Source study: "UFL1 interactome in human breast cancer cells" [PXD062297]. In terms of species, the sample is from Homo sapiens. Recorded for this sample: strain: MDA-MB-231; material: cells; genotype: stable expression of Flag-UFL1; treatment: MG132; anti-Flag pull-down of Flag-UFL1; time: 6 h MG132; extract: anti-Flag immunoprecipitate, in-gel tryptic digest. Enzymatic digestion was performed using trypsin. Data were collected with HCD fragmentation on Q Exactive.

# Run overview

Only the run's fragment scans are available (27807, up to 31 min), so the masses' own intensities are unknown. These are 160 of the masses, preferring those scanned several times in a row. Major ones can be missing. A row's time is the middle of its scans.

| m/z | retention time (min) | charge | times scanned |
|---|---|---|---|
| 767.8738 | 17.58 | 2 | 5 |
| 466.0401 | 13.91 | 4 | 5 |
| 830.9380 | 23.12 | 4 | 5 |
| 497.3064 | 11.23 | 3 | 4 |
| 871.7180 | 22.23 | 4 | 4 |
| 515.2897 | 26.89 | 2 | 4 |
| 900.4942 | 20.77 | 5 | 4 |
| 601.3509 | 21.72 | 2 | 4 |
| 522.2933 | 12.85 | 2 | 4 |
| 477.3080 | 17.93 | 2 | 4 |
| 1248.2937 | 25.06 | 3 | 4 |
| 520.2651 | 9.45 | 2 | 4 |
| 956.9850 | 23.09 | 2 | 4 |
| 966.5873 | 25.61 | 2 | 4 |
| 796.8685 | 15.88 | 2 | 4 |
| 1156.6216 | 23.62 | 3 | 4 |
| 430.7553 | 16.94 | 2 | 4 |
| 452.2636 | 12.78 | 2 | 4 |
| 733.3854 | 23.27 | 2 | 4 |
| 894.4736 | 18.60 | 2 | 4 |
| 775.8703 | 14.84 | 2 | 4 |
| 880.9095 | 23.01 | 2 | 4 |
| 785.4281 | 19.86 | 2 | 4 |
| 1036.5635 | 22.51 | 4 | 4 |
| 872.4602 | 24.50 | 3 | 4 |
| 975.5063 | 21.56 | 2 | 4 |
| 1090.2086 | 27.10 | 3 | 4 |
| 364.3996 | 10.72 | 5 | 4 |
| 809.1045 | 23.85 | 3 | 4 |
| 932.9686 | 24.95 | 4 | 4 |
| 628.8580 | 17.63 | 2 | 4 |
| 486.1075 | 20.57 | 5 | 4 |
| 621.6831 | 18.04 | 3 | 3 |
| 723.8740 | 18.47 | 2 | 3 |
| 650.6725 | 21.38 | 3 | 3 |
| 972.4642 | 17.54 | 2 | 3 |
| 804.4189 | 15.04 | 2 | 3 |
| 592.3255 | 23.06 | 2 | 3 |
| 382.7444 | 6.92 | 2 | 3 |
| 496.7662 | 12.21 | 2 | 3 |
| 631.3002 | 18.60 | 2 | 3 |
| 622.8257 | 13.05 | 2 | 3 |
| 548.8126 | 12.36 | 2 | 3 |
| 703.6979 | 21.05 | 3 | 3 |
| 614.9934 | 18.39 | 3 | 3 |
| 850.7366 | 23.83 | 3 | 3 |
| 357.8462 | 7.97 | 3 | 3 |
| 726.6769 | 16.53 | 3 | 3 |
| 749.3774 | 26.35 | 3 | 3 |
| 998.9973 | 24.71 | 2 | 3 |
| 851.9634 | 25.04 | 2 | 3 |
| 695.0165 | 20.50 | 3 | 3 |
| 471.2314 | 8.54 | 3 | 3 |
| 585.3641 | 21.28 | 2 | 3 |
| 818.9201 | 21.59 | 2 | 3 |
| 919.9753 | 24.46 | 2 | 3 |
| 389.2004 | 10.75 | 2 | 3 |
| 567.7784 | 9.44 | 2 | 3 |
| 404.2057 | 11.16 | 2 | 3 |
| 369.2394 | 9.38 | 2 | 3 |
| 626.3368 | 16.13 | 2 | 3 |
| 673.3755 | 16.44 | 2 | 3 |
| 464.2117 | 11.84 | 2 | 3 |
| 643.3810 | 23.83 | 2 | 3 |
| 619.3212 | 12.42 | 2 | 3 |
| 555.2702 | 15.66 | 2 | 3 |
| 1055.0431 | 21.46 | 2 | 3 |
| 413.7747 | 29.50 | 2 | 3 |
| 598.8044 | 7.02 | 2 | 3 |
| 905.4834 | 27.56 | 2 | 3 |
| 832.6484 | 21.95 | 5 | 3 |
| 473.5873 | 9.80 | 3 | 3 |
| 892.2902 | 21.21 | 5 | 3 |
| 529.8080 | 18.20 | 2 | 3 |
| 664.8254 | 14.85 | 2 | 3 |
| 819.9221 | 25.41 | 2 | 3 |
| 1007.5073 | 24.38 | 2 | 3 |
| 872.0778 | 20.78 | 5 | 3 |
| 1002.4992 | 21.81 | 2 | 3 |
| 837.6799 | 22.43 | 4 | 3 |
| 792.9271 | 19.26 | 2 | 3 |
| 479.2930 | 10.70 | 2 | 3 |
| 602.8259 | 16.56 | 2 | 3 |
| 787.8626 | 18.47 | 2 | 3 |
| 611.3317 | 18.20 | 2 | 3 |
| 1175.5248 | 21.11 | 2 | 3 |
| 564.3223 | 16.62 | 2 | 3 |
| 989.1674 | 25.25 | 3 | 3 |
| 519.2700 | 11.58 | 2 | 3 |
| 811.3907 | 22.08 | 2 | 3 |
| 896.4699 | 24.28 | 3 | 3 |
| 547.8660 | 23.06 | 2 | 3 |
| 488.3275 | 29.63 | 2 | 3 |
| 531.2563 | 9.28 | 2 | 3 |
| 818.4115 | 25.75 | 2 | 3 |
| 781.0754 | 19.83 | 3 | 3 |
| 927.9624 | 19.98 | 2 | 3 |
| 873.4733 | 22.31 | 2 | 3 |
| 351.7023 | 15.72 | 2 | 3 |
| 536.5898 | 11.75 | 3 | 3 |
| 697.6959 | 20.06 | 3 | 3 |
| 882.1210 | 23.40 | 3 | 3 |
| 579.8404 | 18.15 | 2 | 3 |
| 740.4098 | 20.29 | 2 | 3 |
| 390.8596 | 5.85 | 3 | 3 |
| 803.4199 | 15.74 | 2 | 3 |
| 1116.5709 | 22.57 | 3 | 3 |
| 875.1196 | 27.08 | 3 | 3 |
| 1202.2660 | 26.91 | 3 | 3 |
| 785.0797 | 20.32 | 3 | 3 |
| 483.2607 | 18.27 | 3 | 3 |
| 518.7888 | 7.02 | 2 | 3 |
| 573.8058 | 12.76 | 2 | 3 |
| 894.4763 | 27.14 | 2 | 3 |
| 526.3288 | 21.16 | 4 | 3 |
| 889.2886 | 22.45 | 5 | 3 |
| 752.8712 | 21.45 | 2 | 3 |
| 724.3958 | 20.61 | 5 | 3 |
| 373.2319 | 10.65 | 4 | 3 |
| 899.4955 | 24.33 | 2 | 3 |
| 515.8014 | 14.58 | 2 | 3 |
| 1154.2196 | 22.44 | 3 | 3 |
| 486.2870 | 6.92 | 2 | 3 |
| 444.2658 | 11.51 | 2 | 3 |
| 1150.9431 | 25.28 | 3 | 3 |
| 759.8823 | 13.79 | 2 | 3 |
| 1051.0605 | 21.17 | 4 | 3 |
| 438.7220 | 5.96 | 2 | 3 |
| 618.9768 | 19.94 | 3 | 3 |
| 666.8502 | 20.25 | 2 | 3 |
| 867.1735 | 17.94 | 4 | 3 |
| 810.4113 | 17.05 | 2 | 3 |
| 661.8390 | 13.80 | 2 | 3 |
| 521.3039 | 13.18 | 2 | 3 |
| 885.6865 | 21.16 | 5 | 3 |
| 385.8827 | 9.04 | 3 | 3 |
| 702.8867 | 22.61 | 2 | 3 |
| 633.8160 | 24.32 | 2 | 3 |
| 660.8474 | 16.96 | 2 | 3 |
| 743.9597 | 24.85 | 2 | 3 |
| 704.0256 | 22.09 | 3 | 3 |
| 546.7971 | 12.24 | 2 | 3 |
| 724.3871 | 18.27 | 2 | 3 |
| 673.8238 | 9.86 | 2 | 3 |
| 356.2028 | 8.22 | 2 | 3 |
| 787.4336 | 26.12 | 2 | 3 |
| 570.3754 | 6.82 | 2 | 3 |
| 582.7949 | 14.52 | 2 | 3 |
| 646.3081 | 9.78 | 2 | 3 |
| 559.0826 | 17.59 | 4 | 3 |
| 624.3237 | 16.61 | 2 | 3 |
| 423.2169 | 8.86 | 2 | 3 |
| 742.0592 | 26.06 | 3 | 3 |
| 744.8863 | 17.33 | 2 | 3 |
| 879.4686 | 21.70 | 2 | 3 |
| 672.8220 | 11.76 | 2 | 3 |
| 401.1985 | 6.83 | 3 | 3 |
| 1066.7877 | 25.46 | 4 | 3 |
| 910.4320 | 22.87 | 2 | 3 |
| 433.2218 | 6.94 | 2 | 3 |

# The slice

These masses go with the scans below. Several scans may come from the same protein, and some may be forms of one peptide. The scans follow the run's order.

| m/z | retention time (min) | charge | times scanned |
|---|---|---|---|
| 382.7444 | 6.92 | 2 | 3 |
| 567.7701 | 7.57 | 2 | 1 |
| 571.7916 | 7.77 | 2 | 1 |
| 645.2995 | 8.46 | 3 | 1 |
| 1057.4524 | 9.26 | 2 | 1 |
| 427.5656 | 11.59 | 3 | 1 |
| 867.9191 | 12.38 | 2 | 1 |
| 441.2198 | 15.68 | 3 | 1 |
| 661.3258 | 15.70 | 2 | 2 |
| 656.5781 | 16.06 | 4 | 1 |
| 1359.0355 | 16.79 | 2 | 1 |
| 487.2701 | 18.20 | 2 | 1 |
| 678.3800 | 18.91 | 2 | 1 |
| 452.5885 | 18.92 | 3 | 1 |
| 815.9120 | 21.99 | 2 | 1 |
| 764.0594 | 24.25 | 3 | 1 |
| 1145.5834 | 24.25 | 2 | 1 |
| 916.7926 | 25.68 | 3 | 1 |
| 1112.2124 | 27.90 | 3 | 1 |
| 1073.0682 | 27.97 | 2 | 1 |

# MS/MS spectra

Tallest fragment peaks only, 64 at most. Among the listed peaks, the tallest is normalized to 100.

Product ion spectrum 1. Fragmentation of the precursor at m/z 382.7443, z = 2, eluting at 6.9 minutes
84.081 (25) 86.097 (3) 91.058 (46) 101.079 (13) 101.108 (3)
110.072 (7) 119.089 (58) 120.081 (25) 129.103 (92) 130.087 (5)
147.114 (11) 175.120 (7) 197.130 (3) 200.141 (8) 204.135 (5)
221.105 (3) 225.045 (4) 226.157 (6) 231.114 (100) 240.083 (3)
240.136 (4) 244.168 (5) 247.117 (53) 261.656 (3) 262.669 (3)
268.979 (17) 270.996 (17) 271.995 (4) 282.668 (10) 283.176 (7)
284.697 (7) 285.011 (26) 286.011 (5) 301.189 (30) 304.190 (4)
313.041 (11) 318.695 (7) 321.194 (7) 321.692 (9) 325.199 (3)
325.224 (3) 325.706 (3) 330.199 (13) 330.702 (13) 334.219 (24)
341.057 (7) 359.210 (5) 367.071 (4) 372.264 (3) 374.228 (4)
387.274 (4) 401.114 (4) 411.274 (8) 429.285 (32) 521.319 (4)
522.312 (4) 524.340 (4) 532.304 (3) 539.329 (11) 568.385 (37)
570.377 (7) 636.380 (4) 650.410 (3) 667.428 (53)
Assigned peaks: 175.120: y1, 636.380: y6, 318.695: y6++, 283.176: b3, 101.108: a1, 374.228: parent-NH3++, 84.081: imm. K-NH3, 86.097: imm. L/I
Best candidate: KGPPPIR, 0.25 or PPRAVPK, 0.15 or KPGPPIR, 0.15
Protein: Breast cancer anti-estrogen resistance protein 3 (BCAR3, O75815), if the peptide is right

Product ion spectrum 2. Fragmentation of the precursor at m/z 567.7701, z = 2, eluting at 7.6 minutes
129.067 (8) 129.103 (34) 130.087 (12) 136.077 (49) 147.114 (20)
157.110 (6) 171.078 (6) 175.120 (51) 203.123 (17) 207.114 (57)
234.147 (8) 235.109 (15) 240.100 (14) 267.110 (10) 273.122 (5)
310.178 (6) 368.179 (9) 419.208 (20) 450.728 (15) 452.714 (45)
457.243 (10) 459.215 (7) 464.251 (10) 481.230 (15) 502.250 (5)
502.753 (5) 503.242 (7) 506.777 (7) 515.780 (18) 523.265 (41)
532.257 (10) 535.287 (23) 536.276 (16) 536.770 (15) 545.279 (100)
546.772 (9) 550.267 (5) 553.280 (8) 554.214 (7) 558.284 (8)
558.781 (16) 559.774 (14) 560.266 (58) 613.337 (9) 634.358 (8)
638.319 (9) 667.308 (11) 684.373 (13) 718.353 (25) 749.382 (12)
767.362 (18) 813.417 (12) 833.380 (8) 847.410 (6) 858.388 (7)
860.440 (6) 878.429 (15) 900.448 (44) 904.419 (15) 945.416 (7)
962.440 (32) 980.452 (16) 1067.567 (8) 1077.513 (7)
Assigned peaks: 147.114: y1, 310.178: y2, 638.319: y5, 767.362: y6, 904.419: y7, 452.714: y7++, 502.250: y8++, 368.179: b3, 129.103: y1-H2O, 130.087: y1-NH3, 203.123: a2, 136.077: imm. Y, 502.753: y8++ M+1
Best candidate: MVHEAEQYK, 0.99
Protein: Heat shock 70 kDa protein 6 (HSPA6, P17066)

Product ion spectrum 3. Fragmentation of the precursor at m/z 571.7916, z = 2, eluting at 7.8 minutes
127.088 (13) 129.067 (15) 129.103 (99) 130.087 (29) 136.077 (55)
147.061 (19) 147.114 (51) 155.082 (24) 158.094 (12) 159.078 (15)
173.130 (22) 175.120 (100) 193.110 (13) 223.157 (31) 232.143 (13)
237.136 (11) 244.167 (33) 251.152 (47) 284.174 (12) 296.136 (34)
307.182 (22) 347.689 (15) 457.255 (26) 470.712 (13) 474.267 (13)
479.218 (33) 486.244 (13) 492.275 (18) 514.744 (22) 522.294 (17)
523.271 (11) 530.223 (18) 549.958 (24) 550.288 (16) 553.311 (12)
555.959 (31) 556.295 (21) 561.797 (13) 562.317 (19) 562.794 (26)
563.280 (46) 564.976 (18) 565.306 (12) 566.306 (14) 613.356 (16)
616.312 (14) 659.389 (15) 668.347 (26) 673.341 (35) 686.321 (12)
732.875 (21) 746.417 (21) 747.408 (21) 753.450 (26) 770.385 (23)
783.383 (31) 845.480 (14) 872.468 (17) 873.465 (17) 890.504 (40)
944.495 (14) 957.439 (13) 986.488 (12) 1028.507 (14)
Assigned peaks: 175.120: y1, 232.143: y2, 457.255: y5, 613.356: y6, 307.182: y6++, 523.271: y10++, 155.082: b2, 530.223: b5, 686.321: b6, 783.383: b7, 158.094: y1-NH3, 486.244: y9-NH3++, 1028.507: y10-NH3, 127.088: a2, 562.794: parent-H2O++, 563.280: parent-NH3++, 136.077: imm. Y
Best candidate: PGPYDRPGAGR, 0.99
Protein: Heterogeneous nuclear ribonucleoprotein H (HNRNPH1, P31943) (or a close relative)

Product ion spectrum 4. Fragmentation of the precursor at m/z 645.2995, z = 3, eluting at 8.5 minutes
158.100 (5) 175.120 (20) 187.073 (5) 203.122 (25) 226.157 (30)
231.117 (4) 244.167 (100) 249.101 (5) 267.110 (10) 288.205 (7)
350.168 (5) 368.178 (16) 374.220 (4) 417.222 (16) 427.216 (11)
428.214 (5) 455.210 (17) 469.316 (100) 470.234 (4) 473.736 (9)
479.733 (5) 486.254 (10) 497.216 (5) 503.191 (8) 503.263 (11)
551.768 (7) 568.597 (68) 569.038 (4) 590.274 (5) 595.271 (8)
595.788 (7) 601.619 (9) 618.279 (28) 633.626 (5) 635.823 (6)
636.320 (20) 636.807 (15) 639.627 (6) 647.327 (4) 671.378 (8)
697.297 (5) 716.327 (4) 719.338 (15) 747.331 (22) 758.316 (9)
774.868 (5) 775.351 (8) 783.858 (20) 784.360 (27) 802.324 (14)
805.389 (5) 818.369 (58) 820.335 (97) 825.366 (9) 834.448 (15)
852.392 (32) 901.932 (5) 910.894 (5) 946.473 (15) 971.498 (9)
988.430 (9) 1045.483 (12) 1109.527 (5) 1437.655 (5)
Compared with scan 2, the neutral mass is about 799.35 Da heavier. The peaks in common include that scan's b3. Moved by the same mass, divided by the ion's charge: that scan's y1 to 946.473 (y8 here), y2 to 1109.527 (y9 here), y5 to 1437.655 (y12 here), y7++ to 852.392 (y14++ here), y8++ to 901.932 (y15++ here).
Assigned peaks: 175.120: y1, 374.220: y3, 503.263: y4, 618.279: y5, 747.331: y6, 818.369: y7, 946.473: y8, 473.736: y8++, 1109.527: y9, 1437.655: y12, 719.338: y12++, 783.858: y13++, 852.392: y14++, 568.597: y14+++, 901.932: y15++, 601.619: y15+++, 231.117: b2, 368.178: b3, 497.216: b4, 697.297: b6, 825.366: b7, 988.430: b8, 716.327: b12++, 774.868: y13-H2O++, 775.351: y13-NH3++, 350.168: b3-H2O, 203.122: a2, 639.627: parent-NH3+++, 784.360: y13++ M+1
Best candidate: MVHEAEQYKAEDEAQR, 0.99
Protein: Heat shock 70 kDa protein 6 (HSPA6, P17066)
Probably mixed in: VSMHYSDPKPK/2 at m/z 644.83, with 244.167: y2, 455.210: b4, 469.316: y4, 671.378: y6, 820.335: b7, 971.498: y8, 1045.483: b9

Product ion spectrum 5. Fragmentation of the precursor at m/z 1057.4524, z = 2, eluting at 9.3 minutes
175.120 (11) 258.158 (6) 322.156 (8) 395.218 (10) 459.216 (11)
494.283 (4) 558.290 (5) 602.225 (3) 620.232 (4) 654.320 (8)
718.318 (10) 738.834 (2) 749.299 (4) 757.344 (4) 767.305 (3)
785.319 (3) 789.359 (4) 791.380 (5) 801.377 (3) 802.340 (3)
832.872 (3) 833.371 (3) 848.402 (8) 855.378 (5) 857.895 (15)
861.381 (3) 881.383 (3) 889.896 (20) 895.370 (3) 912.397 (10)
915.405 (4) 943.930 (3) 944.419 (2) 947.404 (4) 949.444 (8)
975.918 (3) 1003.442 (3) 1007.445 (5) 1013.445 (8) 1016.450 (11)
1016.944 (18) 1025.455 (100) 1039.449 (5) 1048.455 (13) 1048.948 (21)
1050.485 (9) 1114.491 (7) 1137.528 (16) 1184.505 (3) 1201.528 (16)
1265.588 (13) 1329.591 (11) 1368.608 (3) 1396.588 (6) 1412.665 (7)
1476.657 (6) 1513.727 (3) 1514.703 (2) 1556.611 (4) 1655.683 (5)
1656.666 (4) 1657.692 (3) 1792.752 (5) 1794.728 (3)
Assigned peaks: 175.120: y1, 322.156: y2, 459.216: y3, 558.290: y4, 718.318: y5, 855.378: y6, 912.397: y7, 1013.445: y8, 1114.491: y9, 1201.528: y10, 1329.591: y11, 1476.657: y12, 738.834: y12++, 789.359: y13++, 832.872: y14++, 861.381: y15++, 889.896: y16++, 947.404: y17++, 975.918: y18++, 785.319: b8, 1396.588: b14, 1556.611: b15, 1655.683: b16, 1792.752: b17, 258.158: y2-CH4SO, 395.218: y3-CH4SO, 654.320: y5-CH4SO, 791.380: y6-CH4SO, 848.402: y7-CH4SO, 949.444: y8-CH4SO, 1137.528: y10-CH4SO, 1265.588: y11-CH4SO, 1412.665: y12-CH4SO, 857.895: y16-CH4SO++, 881.383: y16-NH3++, 915.405: y17-CH4SO++, 620.232: b7-H2O, 767.305: b8-H2O, 895.370: b9-H2O, 1184.505: b12-H2O, 1025.455: parent-CH4SO++, 1048.455: parent-H2O++, 1048.948: parent-NH3++, 833.371: y14++ M+1
Best candidate: YGDGGSTFQSTTGHC(+57.02)VHM(+15.99)R, 0.99
Protein: Heterogeneous nuclear ribonucleoprotein H (HNRNPH1, P31943)

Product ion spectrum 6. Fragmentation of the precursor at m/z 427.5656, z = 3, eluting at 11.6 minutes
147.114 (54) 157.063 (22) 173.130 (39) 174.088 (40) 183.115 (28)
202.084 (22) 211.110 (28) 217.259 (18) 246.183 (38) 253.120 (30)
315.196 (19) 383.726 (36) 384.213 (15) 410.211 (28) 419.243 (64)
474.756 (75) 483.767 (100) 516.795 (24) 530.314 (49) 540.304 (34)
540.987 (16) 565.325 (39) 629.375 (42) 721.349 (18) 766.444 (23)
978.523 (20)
Assigned peaks: 147.114: y1, 246.183: y2, 530.314: y4, 315.196: y5++, 766.444: y6, 383.726: y6++, 419.243: y7++, 483.767: y8++, 540.304: y9++, 202.084: b2, 474.756: y8-H2O++, 174.088: a2
Best candidate: NSLEAHVFHVK, 0.99
Protein: Heat shock 70 kDa protein 6 (HSPA6, P17066)

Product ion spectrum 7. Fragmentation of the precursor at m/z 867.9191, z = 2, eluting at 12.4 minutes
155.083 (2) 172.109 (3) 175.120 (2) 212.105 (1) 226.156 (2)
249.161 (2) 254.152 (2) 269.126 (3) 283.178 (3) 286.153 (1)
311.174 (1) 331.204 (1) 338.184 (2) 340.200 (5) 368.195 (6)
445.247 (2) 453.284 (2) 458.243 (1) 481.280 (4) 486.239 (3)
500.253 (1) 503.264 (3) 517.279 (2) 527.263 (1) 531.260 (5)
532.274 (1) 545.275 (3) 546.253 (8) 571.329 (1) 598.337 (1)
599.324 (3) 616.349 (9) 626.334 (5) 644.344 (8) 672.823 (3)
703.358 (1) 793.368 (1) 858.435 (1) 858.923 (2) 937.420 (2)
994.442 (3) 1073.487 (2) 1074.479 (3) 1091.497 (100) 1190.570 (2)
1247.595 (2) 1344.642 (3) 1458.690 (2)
Assigned peaks: 175.120: y1, 793.368: y7, 937.420: y9, 994.442: y10, 1091.497: y11, 546.253: y11++, 1190.570: y12, 1247.595: y13, 1344.642: y14, 672.823: y14++, 1458.690: y16, 545.275: b6, 644.344: b7, 458.243: y4-NH3, 1073.487: y11-H2O, 1074.479: y11-NH3, 527.263: b6-H2O, 626.334: b7-H2O, 249.161: a2, 517.279: a6, 616.349: a7, 858.923: parent-H2O++, 155.083: int. GP, 212.105: int. GGP, 254.152: int. PGV, 269.126: int. GGPG, 311.174: int. GPGV
Best candidate: LYGGPGVPGGSSC(+71.04)GTQAR, 0.65
Protein: Heat shock 70 kDa protein 6 (HSPA6, P17066), if the peptide is right

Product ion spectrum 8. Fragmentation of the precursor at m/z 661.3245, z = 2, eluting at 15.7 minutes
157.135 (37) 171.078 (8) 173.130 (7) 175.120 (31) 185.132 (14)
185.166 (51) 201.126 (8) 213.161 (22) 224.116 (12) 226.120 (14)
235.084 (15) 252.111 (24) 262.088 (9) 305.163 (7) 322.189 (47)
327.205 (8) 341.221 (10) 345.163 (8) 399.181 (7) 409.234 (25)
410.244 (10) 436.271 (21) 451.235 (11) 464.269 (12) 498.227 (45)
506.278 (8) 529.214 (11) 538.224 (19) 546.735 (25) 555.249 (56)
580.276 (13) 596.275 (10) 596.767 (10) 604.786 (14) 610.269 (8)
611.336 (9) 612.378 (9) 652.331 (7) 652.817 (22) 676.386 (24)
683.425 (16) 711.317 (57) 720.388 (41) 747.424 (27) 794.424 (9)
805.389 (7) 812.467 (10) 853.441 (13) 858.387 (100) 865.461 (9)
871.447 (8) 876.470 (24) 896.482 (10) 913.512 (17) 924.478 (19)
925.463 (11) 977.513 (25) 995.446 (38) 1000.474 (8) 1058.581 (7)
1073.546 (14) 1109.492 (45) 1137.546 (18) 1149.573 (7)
Assigned peaks: 175.120: y1, 322.189: y2, 451.235: y3, 580.276: y4, 711.317: y5, 858.387: y6, 995.446: y7, 498.227: y7++, 1109.492: y8, 555.249: y8++, 604.786: y9++, 213.161: b2, 327.205: b3, 464.269: b4, 611.336: b5, 305.163: y2-NH3, 546.735: y8-NH3++, 596.275: y9-NH3++, 185.166: a2, 436.271: a4, 652.817: parent-NH3++, 224.116: int. NH-CO, 252.111: int. NH, 399.181: int. NHF
Best candidate: LVNHFMEEFR, 0.99
Protein: Heat shock 70 kDa protein 6 (HSPA6, P17066) (or a close relative)
Probably mixed in: RGPVWQEAPQLPVDPHR/3 at m/z 661.36, with 409.234: y3, 720.388: y6, 853.441: b7, 924.478: b8, 1058.581: y9

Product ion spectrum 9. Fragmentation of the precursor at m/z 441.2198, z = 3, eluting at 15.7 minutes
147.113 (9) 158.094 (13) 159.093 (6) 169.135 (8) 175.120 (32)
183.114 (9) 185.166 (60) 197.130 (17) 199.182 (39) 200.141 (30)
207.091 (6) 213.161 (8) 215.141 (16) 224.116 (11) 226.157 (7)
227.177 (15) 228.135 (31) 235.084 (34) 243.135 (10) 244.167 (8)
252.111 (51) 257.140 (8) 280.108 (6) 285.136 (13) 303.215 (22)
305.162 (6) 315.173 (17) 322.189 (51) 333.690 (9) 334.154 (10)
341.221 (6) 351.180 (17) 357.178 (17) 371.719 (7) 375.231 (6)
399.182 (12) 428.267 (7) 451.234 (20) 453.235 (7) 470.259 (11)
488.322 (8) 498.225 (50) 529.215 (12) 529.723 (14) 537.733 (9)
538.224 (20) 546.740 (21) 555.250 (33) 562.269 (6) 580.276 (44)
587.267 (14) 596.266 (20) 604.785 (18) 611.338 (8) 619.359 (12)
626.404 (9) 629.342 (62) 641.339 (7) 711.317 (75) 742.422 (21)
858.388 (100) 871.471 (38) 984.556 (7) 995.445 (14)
Same neutral mass as scan 8, at another charge and at about the same time. The peaks in common include that scan's y3, y4, y5, y6, y7, y7++, y8++ and y9++.
Assigned peaks: 175.120: y1, 322.189: y2, 451.234: y3, 580.276: y4, 711.317: y5, 858.388: y6, 995.445: y7, 498.225: y7++, 555.250: y8++, 604.785: y9++, 213.161: b2, 611.338: b5, 158.094: y1-NH3, 305.162: y2-NH3, 562.269: y4-H2O, 546.740: y8-NH3++, 596.266: y9-NH3++, 185.166: a2, 224.116: int. NH-CO, 252.111: int. NH, 257.140: int. HF-CO, 285.136: int. HF, 351.180: int. VNH, 399.182: int. NHF
Best candidate: LVNHFMEEFR, 0.99
Protein: Heat shock 70 kDa protein 6 (HSPA6, P17066) (or a close relative)

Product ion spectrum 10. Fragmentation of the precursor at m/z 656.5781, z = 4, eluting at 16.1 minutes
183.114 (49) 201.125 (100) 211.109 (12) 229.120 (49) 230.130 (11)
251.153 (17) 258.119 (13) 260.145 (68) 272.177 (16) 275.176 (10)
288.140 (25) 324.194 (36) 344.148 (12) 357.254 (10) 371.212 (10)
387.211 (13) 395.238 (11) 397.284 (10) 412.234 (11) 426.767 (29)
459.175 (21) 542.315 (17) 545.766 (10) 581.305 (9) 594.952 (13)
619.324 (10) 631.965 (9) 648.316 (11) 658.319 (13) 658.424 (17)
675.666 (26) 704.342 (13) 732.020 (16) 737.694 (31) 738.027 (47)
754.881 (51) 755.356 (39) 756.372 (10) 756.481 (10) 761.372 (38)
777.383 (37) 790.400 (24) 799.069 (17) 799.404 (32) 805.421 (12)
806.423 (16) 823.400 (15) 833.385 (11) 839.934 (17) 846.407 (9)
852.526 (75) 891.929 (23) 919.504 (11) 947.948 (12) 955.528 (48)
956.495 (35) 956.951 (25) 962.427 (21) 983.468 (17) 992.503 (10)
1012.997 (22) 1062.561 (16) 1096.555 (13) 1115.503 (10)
Assigned peaks: 275.176: y2, 412.234: y3, 704.342: y5, 833.385: y6, 962.427: y7, 545.766: y8++, 823.400: y13++, 891.929: y14++, 594.952: y14+++, 1012.997: y16++, 675.666: y16+++, 737.694: y17+++, 761.372: y18+++, 799.069: y19+++, 229.120: b2, 738.027: b18+++, 947.948: y15-NH3++, 211.109: b2-H2O, 324.194: b3-H2O, 201.125: a2, 371.212: int. LAW, 799.404: y19+++ M+1
Best candidate: EVLAWLEHNQLAEKEEYEHQK, 0.99
Protein: Heat shock 70 kDa protein 6 (HSPA6, P17066)

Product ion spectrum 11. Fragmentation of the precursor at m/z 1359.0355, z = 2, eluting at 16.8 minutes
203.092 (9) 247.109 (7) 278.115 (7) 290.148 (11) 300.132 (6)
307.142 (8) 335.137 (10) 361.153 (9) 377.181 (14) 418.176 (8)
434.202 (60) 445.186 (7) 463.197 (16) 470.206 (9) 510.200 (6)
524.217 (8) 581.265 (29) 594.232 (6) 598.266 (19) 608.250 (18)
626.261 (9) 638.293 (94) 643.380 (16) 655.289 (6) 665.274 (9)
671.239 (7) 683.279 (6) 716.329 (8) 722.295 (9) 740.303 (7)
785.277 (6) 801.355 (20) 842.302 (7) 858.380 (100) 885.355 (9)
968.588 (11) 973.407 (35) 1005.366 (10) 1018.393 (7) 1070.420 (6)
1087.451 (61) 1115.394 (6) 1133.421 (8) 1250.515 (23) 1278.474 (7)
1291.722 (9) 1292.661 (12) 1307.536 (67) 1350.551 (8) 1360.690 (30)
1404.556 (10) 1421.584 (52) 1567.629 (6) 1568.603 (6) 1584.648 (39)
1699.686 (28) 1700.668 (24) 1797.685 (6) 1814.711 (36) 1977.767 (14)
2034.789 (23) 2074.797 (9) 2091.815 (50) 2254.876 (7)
Assigned peaks: 290.148: y2, 377.181: y3, 434.202: y4, 638.293: y6, 801.355: y7, 858.380: y8, 973.407: y9, 1087.451: y10, 1250.515: y11, 1307.536: y12, 1421.584: y13, 1584.648: y14, 1699.686: y15, 1814.711: y16, 1977.767: y17, 2034.789: y18, 2091.815: y19, 2254.876: y20, 463.197: b6, 626.261: b7, 683.279: b8, 740.303: b9, 1018.393: b11, 1133.421: b12, 1070.420: y10-NH3, 1404.556: y13-NH3, 1567.629: y14-NH3, 1797.685: y16-NH3, 2074.797: y19-NH3, 445.186: b6-H2O, 608.250: b7-H2O, 665.274: b8-H2O, 722.295: b9-H2O, 885.355: b10-H2O, 1278.474: b13-H2O, 598.266: a7, 655.289: a8, 278.115: int. YN, 335.137: int. YNG
Best candidate: GAYGGGYGGYDDYNGYNDGYGFGSDR, 0.99
Protein: Heterogeneous nuclear ribonucleoprotein H (HNRNPH1, P31943)

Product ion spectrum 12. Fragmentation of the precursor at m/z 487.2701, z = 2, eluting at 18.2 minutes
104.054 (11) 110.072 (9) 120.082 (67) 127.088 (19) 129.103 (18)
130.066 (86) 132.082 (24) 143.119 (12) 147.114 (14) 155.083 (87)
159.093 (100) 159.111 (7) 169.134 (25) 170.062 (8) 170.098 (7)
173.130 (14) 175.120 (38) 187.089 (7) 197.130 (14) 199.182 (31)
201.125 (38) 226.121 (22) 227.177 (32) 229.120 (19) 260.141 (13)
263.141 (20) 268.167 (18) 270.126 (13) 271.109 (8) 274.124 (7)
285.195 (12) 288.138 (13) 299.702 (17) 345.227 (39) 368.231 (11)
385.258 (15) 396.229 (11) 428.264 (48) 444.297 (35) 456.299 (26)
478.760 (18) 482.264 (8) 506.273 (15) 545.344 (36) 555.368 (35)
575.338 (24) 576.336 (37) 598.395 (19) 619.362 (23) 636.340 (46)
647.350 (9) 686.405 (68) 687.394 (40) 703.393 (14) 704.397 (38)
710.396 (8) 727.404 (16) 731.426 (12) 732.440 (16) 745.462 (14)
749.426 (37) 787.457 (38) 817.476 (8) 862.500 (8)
Assigned peaks: 175.120: y1, 385.258: y3, 456.299: y4, 555.368: y5, 686.405: y6, 787.457: y7, 288.138: b2, 368.231: y3-NH3, 270.126: b2-H2O, 260.141: a2, 478.760: parent-NH3++, 268.167: int. VAP, 104.054: imm. M, 159.093: imm. W
Best candidate: WTMVAPLR, 0.99
Protein: Ectoderm-neural cortex protein 1 (ENC1, O14682)

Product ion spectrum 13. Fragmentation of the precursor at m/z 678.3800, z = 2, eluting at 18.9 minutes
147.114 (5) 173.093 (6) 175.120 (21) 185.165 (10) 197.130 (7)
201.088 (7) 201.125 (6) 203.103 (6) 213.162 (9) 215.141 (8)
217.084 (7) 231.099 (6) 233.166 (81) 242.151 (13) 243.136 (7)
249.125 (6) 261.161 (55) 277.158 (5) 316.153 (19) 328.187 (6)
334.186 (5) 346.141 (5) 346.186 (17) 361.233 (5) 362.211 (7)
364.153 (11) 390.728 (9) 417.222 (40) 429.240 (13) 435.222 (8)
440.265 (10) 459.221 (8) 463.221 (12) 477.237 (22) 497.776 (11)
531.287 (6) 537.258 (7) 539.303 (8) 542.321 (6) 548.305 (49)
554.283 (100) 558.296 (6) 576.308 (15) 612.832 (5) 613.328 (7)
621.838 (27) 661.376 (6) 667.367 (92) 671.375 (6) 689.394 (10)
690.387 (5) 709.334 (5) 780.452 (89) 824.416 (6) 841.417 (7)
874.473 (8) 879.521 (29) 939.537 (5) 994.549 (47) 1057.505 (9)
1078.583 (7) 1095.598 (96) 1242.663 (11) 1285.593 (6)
Assigned peaks: 175.120: y1, 346.186: y3, 417.222: y4, 554.283: y5, 667.367: y6, 334.186: y6++, 780.452: y7, 390.728: y7++, 879.521: y8, 440.265: y8++, 994.549: y9, 497.776: y9++, 1095.598: y10, 548.305: y10++, 1242.663: y11, 621.838: y11++, 261.161: b2, 362.211: b3, 477.237: b4, 576.308: b5, 689.394: b6, 939.537: b8, 537.258: y5-NH3, 612.832: y11-H2O++, 613.328: y11-NH3++, 558.296: b5-H2O, 671.375: b6-H2O, 233.166: a2, 185.165: int. VL-CO, 213.162: int. VL, 217.084: int. TD, 249.125: int. FT, 316.153: int. TDV, 328.187: int. DVL, 346.141: int. FTD-H2O, 364.153: int. FTD, 429.240: int. TDVL, 463.221: int. FTDV
Best candidate: LFTDVLLHAGNR, 0.99
Protein: Ectoderm-neural cortex protein 1 (ENC1, O14682)

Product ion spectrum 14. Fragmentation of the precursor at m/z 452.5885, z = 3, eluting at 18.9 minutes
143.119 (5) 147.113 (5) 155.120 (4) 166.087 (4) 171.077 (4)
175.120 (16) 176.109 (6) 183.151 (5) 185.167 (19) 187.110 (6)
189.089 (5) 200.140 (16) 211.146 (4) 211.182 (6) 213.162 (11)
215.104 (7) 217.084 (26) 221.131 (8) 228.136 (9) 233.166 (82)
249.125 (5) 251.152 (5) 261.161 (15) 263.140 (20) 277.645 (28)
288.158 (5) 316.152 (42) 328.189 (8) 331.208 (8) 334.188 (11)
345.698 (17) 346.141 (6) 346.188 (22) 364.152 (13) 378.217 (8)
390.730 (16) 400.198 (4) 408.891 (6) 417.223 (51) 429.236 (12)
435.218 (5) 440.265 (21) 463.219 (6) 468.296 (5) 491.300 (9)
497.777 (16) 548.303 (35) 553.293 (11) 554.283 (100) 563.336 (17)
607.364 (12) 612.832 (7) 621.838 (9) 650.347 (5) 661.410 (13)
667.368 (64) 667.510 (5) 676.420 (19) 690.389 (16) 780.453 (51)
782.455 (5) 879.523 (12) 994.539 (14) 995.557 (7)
The same neutral mass as scan 13, in a different charge state and at about the same time. Shared peaks include scan 13's y6++, y7, y7++, y8, y8++, y9++, y10++ and y11++.
Assigned peaks: 175.120: y1, 346.188: y3, 417.223: y4, 554.283: y5, 277.645: y5++, 667.368: y6, 334.188: y6++, 780.453: y7, 390.730: y7++, 879.523: y8, 440.265: y8++, 497.777: y9++, 548.303: y10++, 621.838: y11++, 261.161: b2, 400.198: y4-NH3, 650.347: y6-NH3, 612.832: y11-H2O++, 233.166: a2, 185.167: int. VL-CO, 187.110: int. DV-CO, 189.089: int. TD-CO, 213.162: int. VL, 215.104: int. DV, 217.084: int. TD, 221.131: int. FT-CO, 249.125: int. FT, 251.152: int. LH, 316.152: int. TDV, 328.189: int. DVL, 346.141: int. FTD-H2O, 364.152: int. FTD, 429.236: int. TDVL, 463.219: int. FTDV
Best candidate: LFTDVLLHAGNR, 0.99
Protein: Ectoderm-neural cortex protein 1 (ENC1, O14682)

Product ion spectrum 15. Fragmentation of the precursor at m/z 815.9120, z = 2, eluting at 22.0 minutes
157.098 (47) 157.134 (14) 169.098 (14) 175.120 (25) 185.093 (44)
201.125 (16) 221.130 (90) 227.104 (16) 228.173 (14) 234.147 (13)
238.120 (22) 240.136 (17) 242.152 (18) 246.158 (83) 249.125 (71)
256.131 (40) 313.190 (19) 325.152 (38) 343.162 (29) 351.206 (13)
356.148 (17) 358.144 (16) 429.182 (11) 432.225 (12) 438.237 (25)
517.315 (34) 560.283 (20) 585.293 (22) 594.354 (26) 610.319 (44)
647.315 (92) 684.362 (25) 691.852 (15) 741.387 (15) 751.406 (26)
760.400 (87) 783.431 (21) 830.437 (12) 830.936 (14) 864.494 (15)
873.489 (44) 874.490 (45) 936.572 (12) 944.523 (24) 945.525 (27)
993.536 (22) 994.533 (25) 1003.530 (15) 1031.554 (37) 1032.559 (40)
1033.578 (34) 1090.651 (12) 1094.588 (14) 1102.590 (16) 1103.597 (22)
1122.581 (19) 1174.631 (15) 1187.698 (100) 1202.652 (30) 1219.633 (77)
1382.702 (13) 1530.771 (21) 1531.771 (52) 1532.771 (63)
Assigned peaks: 234.147: y2, 751.406: y7, 864.494: y8, 993.536: y9, 1122.581: y10, 1219.633: y11, 610.319: y11++, 1382.702: y12, 691.852: y12++, 249.125: b2, 221.130: a2, 356.148: int. PEE, 994.533: y9 M+1
Best candidate: TFYPEEISSMVLSK, 0.99
Protein: Heat shock 70 kDa protein 6 (HSPA6, P17066) (or a close relative)

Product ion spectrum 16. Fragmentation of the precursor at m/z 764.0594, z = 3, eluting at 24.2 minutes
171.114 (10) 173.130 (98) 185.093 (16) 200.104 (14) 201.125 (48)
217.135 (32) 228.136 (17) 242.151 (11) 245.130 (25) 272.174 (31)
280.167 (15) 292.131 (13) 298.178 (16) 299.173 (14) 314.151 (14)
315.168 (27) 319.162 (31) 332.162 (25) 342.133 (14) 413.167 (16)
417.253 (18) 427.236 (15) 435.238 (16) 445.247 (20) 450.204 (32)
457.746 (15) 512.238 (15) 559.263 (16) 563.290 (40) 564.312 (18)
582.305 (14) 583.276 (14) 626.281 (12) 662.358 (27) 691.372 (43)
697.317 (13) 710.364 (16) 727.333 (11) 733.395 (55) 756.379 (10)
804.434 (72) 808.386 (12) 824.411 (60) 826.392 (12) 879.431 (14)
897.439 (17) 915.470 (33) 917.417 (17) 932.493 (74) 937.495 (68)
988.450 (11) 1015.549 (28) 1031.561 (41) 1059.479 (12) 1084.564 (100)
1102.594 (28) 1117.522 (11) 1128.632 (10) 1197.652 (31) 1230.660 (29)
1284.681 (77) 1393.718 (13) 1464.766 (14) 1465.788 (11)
Assigned peaks: 319.162: y3, 450.204: y4, 563.290: y5, 662.358: y6, 733.395: y7, 804.434: y8, 932.493: y9, 1031.561: y10, 1102.594: y11, 1230.660: y13, 1393.718: y14, 1464.766: y15, 201.125: b2, 315.168: b3, 727.333: b7, 826.392: b8, 897.439: b9, 1117.522: b11, 915.470: y9-NH3, 457.746: y9-H2O++, 808.386: b8-H2O, 879.431: b9-H2O, 173.130: a2, 171.114: int. AV, 200.104: int. QA, 228.136: int. IN, 242.151: int. AVA, 292.131: int. AYG, 299.173: int. AVQ, 342.133: int. PDE, 413.167: int. PDEA, 512.238: int. PDEAV, 583.276: int. PDEAVA
Best candidate: SINPDEAVAYGAAVQAAVLMGDK, 0.99
Protein: Heat shock 70 kDa protein 6 (HSPA6, P17066)

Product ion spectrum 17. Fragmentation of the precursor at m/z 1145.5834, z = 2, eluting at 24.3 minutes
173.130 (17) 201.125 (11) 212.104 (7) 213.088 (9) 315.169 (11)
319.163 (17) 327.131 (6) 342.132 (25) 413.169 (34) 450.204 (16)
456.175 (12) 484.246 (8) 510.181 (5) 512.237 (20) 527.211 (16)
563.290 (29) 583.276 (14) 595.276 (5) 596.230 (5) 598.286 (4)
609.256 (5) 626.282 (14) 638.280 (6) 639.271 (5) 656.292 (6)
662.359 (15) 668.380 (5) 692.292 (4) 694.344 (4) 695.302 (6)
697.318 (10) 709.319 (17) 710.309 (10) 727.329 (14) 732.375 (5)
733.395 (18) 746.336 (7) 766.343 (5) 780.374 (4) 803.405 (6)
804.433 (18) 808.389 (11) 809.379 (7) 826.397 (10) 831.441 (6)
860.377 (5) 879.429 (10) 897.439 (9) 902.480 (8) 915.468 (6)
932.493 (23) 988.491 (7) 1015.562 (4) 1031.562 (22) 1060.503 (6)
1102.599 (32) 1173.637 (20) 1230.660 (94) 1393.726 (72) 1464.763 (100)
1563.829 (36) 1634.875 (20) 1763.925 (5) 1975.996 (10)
Same neutral mass as scan 16, at another charge and at about the same time. Shared peaks include that scan's y7, y8, y9, y10, y11, y13, y14 and y15.
Assigned peaks: 319.163: y3, 450.204: y4, 563.290: y5, 662.359: y6, 733.395: y7, 804.433: y8, 932.493: y9, 1031.562: y10, 1102.599: y11, 1173.637: y12, 1230.660: y13, 1393.726: y14, 1464.763: y15, 1563.829: y16, 1634.875: y17, 1763.925: y18, 1975.996: y20, 988.491: y20++, 201.125: b2, 315.169: b3, 656.292: b6, 727.329: b7, 826.397: b8, 897.439: b9, 1060.503: b10, 915.468: y9-NH3, 638.280: b6-H2O, 639.271: b6-NH3, 709.319: b7-H2O, 710.309: b7-NH3, 808.389: b8-H2O, 809.379: b8-NH3, 879.429: b9-H2O, 173.130: a2, 212.104: int. NP, 213.088: int. PD, 327.131: int. NPD, 342.132: int. PDE, 413.169: int. PDEA, 456.175: int. NPDE, 512.237: int. PDEAV, 583.276: int. PDEAVA
Best candidate: SINPDEAVAYGAAVQAAVLMGDK, 0.99
Protein: Heat shock 70 kDa protein 6 (HSPA6, P17066)

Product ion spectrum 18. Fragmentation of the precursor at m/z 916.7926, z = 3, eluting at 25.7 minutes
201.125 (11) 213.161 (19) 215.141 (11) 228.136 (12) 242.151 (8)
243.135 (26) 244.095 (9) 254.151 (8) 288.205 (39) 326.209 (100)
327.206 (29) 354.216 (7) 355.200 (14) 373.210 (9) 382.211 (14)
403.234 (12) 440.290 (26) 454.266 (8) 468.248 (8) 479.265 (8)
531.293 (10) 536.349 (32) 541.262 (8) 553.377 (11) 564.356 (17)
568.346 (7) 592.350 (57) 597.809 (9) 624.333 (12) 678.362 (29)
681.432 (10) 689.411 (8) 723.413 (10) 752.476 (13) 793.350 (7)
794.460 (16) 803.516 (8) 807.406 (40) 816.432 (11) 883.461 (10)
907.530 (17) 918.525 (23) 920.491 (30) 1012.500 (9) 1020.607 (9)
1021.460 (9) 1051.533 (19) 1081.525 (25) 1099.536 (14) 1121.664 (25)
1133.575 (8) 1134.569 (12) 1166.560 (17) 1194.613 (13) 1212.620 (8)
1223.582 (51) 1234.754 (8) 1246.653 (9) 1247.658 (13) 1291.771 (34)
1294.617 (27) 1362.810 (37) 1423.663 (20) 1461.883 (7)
Assigned peaks: 288.205: y2, 403.234: y3, 531.293: y4, 678.362: y5, 807.406: y6, 920.491: y7, 1051.533: y8, 1166.560: y9, 1223.582: y10, 1294.617: y11, 1423.663: y12, 213.161: b2, 440.290: b4, 883.461: b8, 1012.500: b9, 1099.536: b10, 1212.620: b11, 1081.525: b10-H2O, 1194.613: b11-H2O, 244.095: int. AGD
Best candidate: VIINEENAESLLEAGDMLEFQDIR, 0.98
Protein: Ectoderm-neural cortex protein 1 (ENC1, O14682)

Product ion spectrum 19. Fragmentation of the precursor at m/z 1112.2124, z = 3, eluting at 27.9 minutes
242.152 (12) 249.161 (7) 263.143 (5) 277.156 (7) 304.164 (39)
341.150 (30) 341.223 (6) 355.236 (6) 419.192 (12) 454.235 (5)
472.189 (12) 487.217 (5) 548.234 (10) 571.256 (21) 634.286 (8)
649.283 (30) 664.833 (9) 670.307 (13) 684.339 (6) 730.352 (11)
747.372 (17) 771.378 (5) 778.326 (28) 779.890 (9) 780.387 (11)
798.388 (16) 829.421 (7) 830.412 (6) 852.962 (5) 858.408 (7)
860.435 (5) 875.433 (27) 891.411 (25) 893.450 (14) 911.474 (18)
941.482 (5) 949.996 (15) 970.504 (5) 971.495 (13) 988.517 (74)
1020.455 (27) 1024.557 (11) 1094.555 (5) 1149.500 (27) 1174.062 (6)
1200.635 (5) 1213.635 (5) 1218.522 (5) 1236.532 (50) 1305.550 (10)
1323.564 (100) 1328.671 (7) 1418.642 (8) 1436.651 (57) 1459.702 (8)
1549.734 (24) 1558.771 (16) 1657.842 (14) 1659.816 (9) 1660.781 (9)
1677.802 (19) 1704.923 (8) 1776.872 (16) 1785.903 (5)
Assigned peaks: 304.164: y2, 419.192: y3, 548.234: y4, 649.283: y5, 778.326: y6, 891.411: y7, 1020.455: y8, 1149.500: y9, 1236.532: y10, 1323.564: y11, 1436.651: y12, 1549.734: y13, 1677.802: y14, 1776.872: y15, 1174.062: y20++, 487.217: b4, 634.286: b5, 747.372: b6, 875.433: b7, 988.517: b8, 1213.635: b10, 1328.671: b11, 664.833: b11++, 1459.702: b12, 730.352: b12++, 1558.771: b13, 779.890: b13++, 1657.842: b14, 829.421: b14++, 1785.903: b15, 893.450: b15++, 949.996: b16++, 1218.522: y10-H2O, 1305.550: y11-H2O, 1418.642: y12-H2O, 1660.781: y14-NH3, 858.408: b7-NH3, 970.504: b8-H2O, 971.495: b8-NH3, 771.378: b13-NH3++, 941.482: b16-NH3++, 242.152: int. LQ, 341.150: int. PQD, 341.223: int. VQL, 355.236: int. LQL, 454.235: int. LPQD, 472.189: int. PQDM, 571.256: int. PQDMV, 780.387: b13++ M+1
Best candidate: KNEDFLQLPQDMVVQLLSSEELETEDER, 0.99
Protein: Ectoderm-neural cortex protein 1 (ENC1, O14682)

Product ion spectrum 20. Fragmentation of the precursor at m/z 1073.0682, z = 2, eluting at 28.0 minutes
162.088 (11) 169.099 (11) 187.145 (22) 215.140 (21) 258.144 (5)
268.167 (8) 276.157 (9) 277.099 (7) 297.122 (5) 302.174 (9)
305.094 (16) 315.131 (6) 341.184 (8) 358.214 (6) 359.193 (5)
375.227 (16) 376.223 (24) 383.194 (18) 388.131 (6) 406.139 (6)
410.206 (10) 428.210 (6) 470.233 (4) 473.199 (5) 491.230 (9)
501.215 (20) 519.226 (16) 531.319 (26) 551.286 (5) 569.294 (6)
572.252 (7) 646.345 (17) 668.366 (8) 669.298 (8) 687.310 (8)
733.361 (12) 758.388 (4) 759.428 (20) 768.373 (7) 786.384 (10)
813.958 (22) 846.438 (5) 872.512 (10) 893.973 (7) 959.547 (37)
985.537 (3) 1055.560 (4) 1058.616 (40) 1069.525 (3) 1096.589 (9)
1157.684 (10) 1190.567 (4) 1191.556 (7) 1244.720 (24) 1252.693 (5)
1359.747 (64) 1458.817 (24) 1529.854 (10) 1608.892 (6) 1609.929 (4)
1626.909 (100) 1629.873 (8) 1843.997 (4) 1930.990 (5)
Assigned peaks: 276.157: y2, 375.227: y3, 531.319: y5, 646.345: y6, 759.428: y7, 872.512: y8, 959.547: y9, 1058.616: y10, 1157.684: y11, 1244.720: y12, 1359.747: y13, 1458.817: y14, 1529.854: y15, 1626.909: y16, 813.958: y16++, 893.973: y17++, 1930.990: y19, 215.140: b2, 302.174: b3, 359.193: b4, 519.226: b5, 786.384: b8, 258.144: y2-H2O, 1608.892: y16-H2O, 341.184: b4-H2O, 501.215: b5-H2O, 768.373: b8-H2O, 187.145: a2, 491.230: a5, 758.388: a8, 169.099: int. PA, 268.167: int. PAV, 305.094: int. SGC(+57.02), 383.194: int. PAVD, 569.294: int. PAVDSV
Best candidate: TLSGC(+57.02)PAVDSVVSLLDGVVEK, 0.99
Protein: E3 ubiquitin-protein transferase MAEA (MAEA, Q7L5Y9)

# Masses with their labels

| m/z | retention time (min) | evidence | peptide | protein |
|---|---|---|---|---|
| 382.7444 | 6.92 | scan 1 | KGPPPIR (only a guess) | BCAR3, if the peptide is right |
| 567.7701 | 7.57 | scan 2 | MVHEAEQYK | HSPA6 |
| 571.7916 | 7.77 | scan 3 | PGPYDRPGAGR | HNRNPH1 (or a close relative) |
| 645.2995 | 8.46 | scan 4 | MVHEAEQYKAEDEAQR | HSPA6 |
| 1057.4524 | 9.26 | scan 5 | YGDGGSTFQSTTGHC(+57.02)VHM(+15.99)R | HNRNPH1 |
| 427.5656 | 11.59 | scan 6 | NSLEAHVFHVK | HSPA6 |
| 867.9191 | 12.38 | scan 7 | LYGGPGVPGGSSC(+71.04)GTQAR (uncertain) | HSPA6, if the peptide is right |
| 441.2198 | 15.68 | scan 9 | LVNHFMEEFR | HSPA6 (or a close relative) |
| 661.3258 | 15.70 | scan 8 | LVNHFMEEFR | HSPA6 (or a close relative) |
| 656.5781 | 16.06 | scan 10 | EVLAWLEHNQLAEKEEYEHQK | HSPA6 |
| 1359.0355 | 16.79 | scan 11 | GAYGGGYGGYDDYNGYNDGYGFGSDR | HNRNPH1 |
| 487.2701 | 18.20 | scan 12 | WTMVAPLR | ENC1 |
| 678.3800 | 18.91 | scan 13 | LFTDVLLHAGNR | ENC1 |
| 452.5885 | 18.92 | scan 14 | LFTDVLLHAGNR | ENC1 |
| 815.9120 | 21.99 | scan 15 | TFYPEEISSMVLSK | HSPA6 (or a close relative) |
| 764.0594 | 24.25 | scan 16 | SINPDEAVAYGAAVQAAVLMGDK | HSPA6 |
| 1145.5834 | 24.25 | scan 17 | SINPDEAVAYGAAVQAAVLMGDK | HSPA6 |
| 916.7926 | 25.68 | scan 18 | VIINEENAESLLEAGDMLEFQDIR | ENC1 |
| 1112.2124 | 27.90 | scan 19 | KNEDFLQLPQDMVVQLLSSEELETEDER | ENC1 |
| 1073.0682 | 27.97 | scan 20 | TLSGC(+57.02)PAVDSVVSLLDGVVEK | MAEA |

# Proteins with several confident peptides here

- Scans 2, 4, 6, 8, 9, 10, 15, 16 and 17: 7 peptides of Heat shock 70 kDa protein 6 (HSPA6, P17066). These scans cover residues 115-128, 239-248, 364-386, 520-535, 542-552 and 578-598 of its 643 residues. 2 of the peptides could also come from a close relative. Scan 7 may belong here too.
- Scans 3, 5 and 11: 3 peptides of Heterogeneous nuclear ribonucleoprotein H (HNRNPH1, P31943). These scans cover residues 207-217, 234-259 and 276-294 of its 449 residues. 1 of the peptides could also come from a close relative.
- Scans 12, 13, 14, 18 and 19: 4 peptides of Ectoderm-neural cortex protein 1 (ENC1, O14682). These scans cover residues 44-55, 110-133, 181-208 and 424-431 of its 589 residues.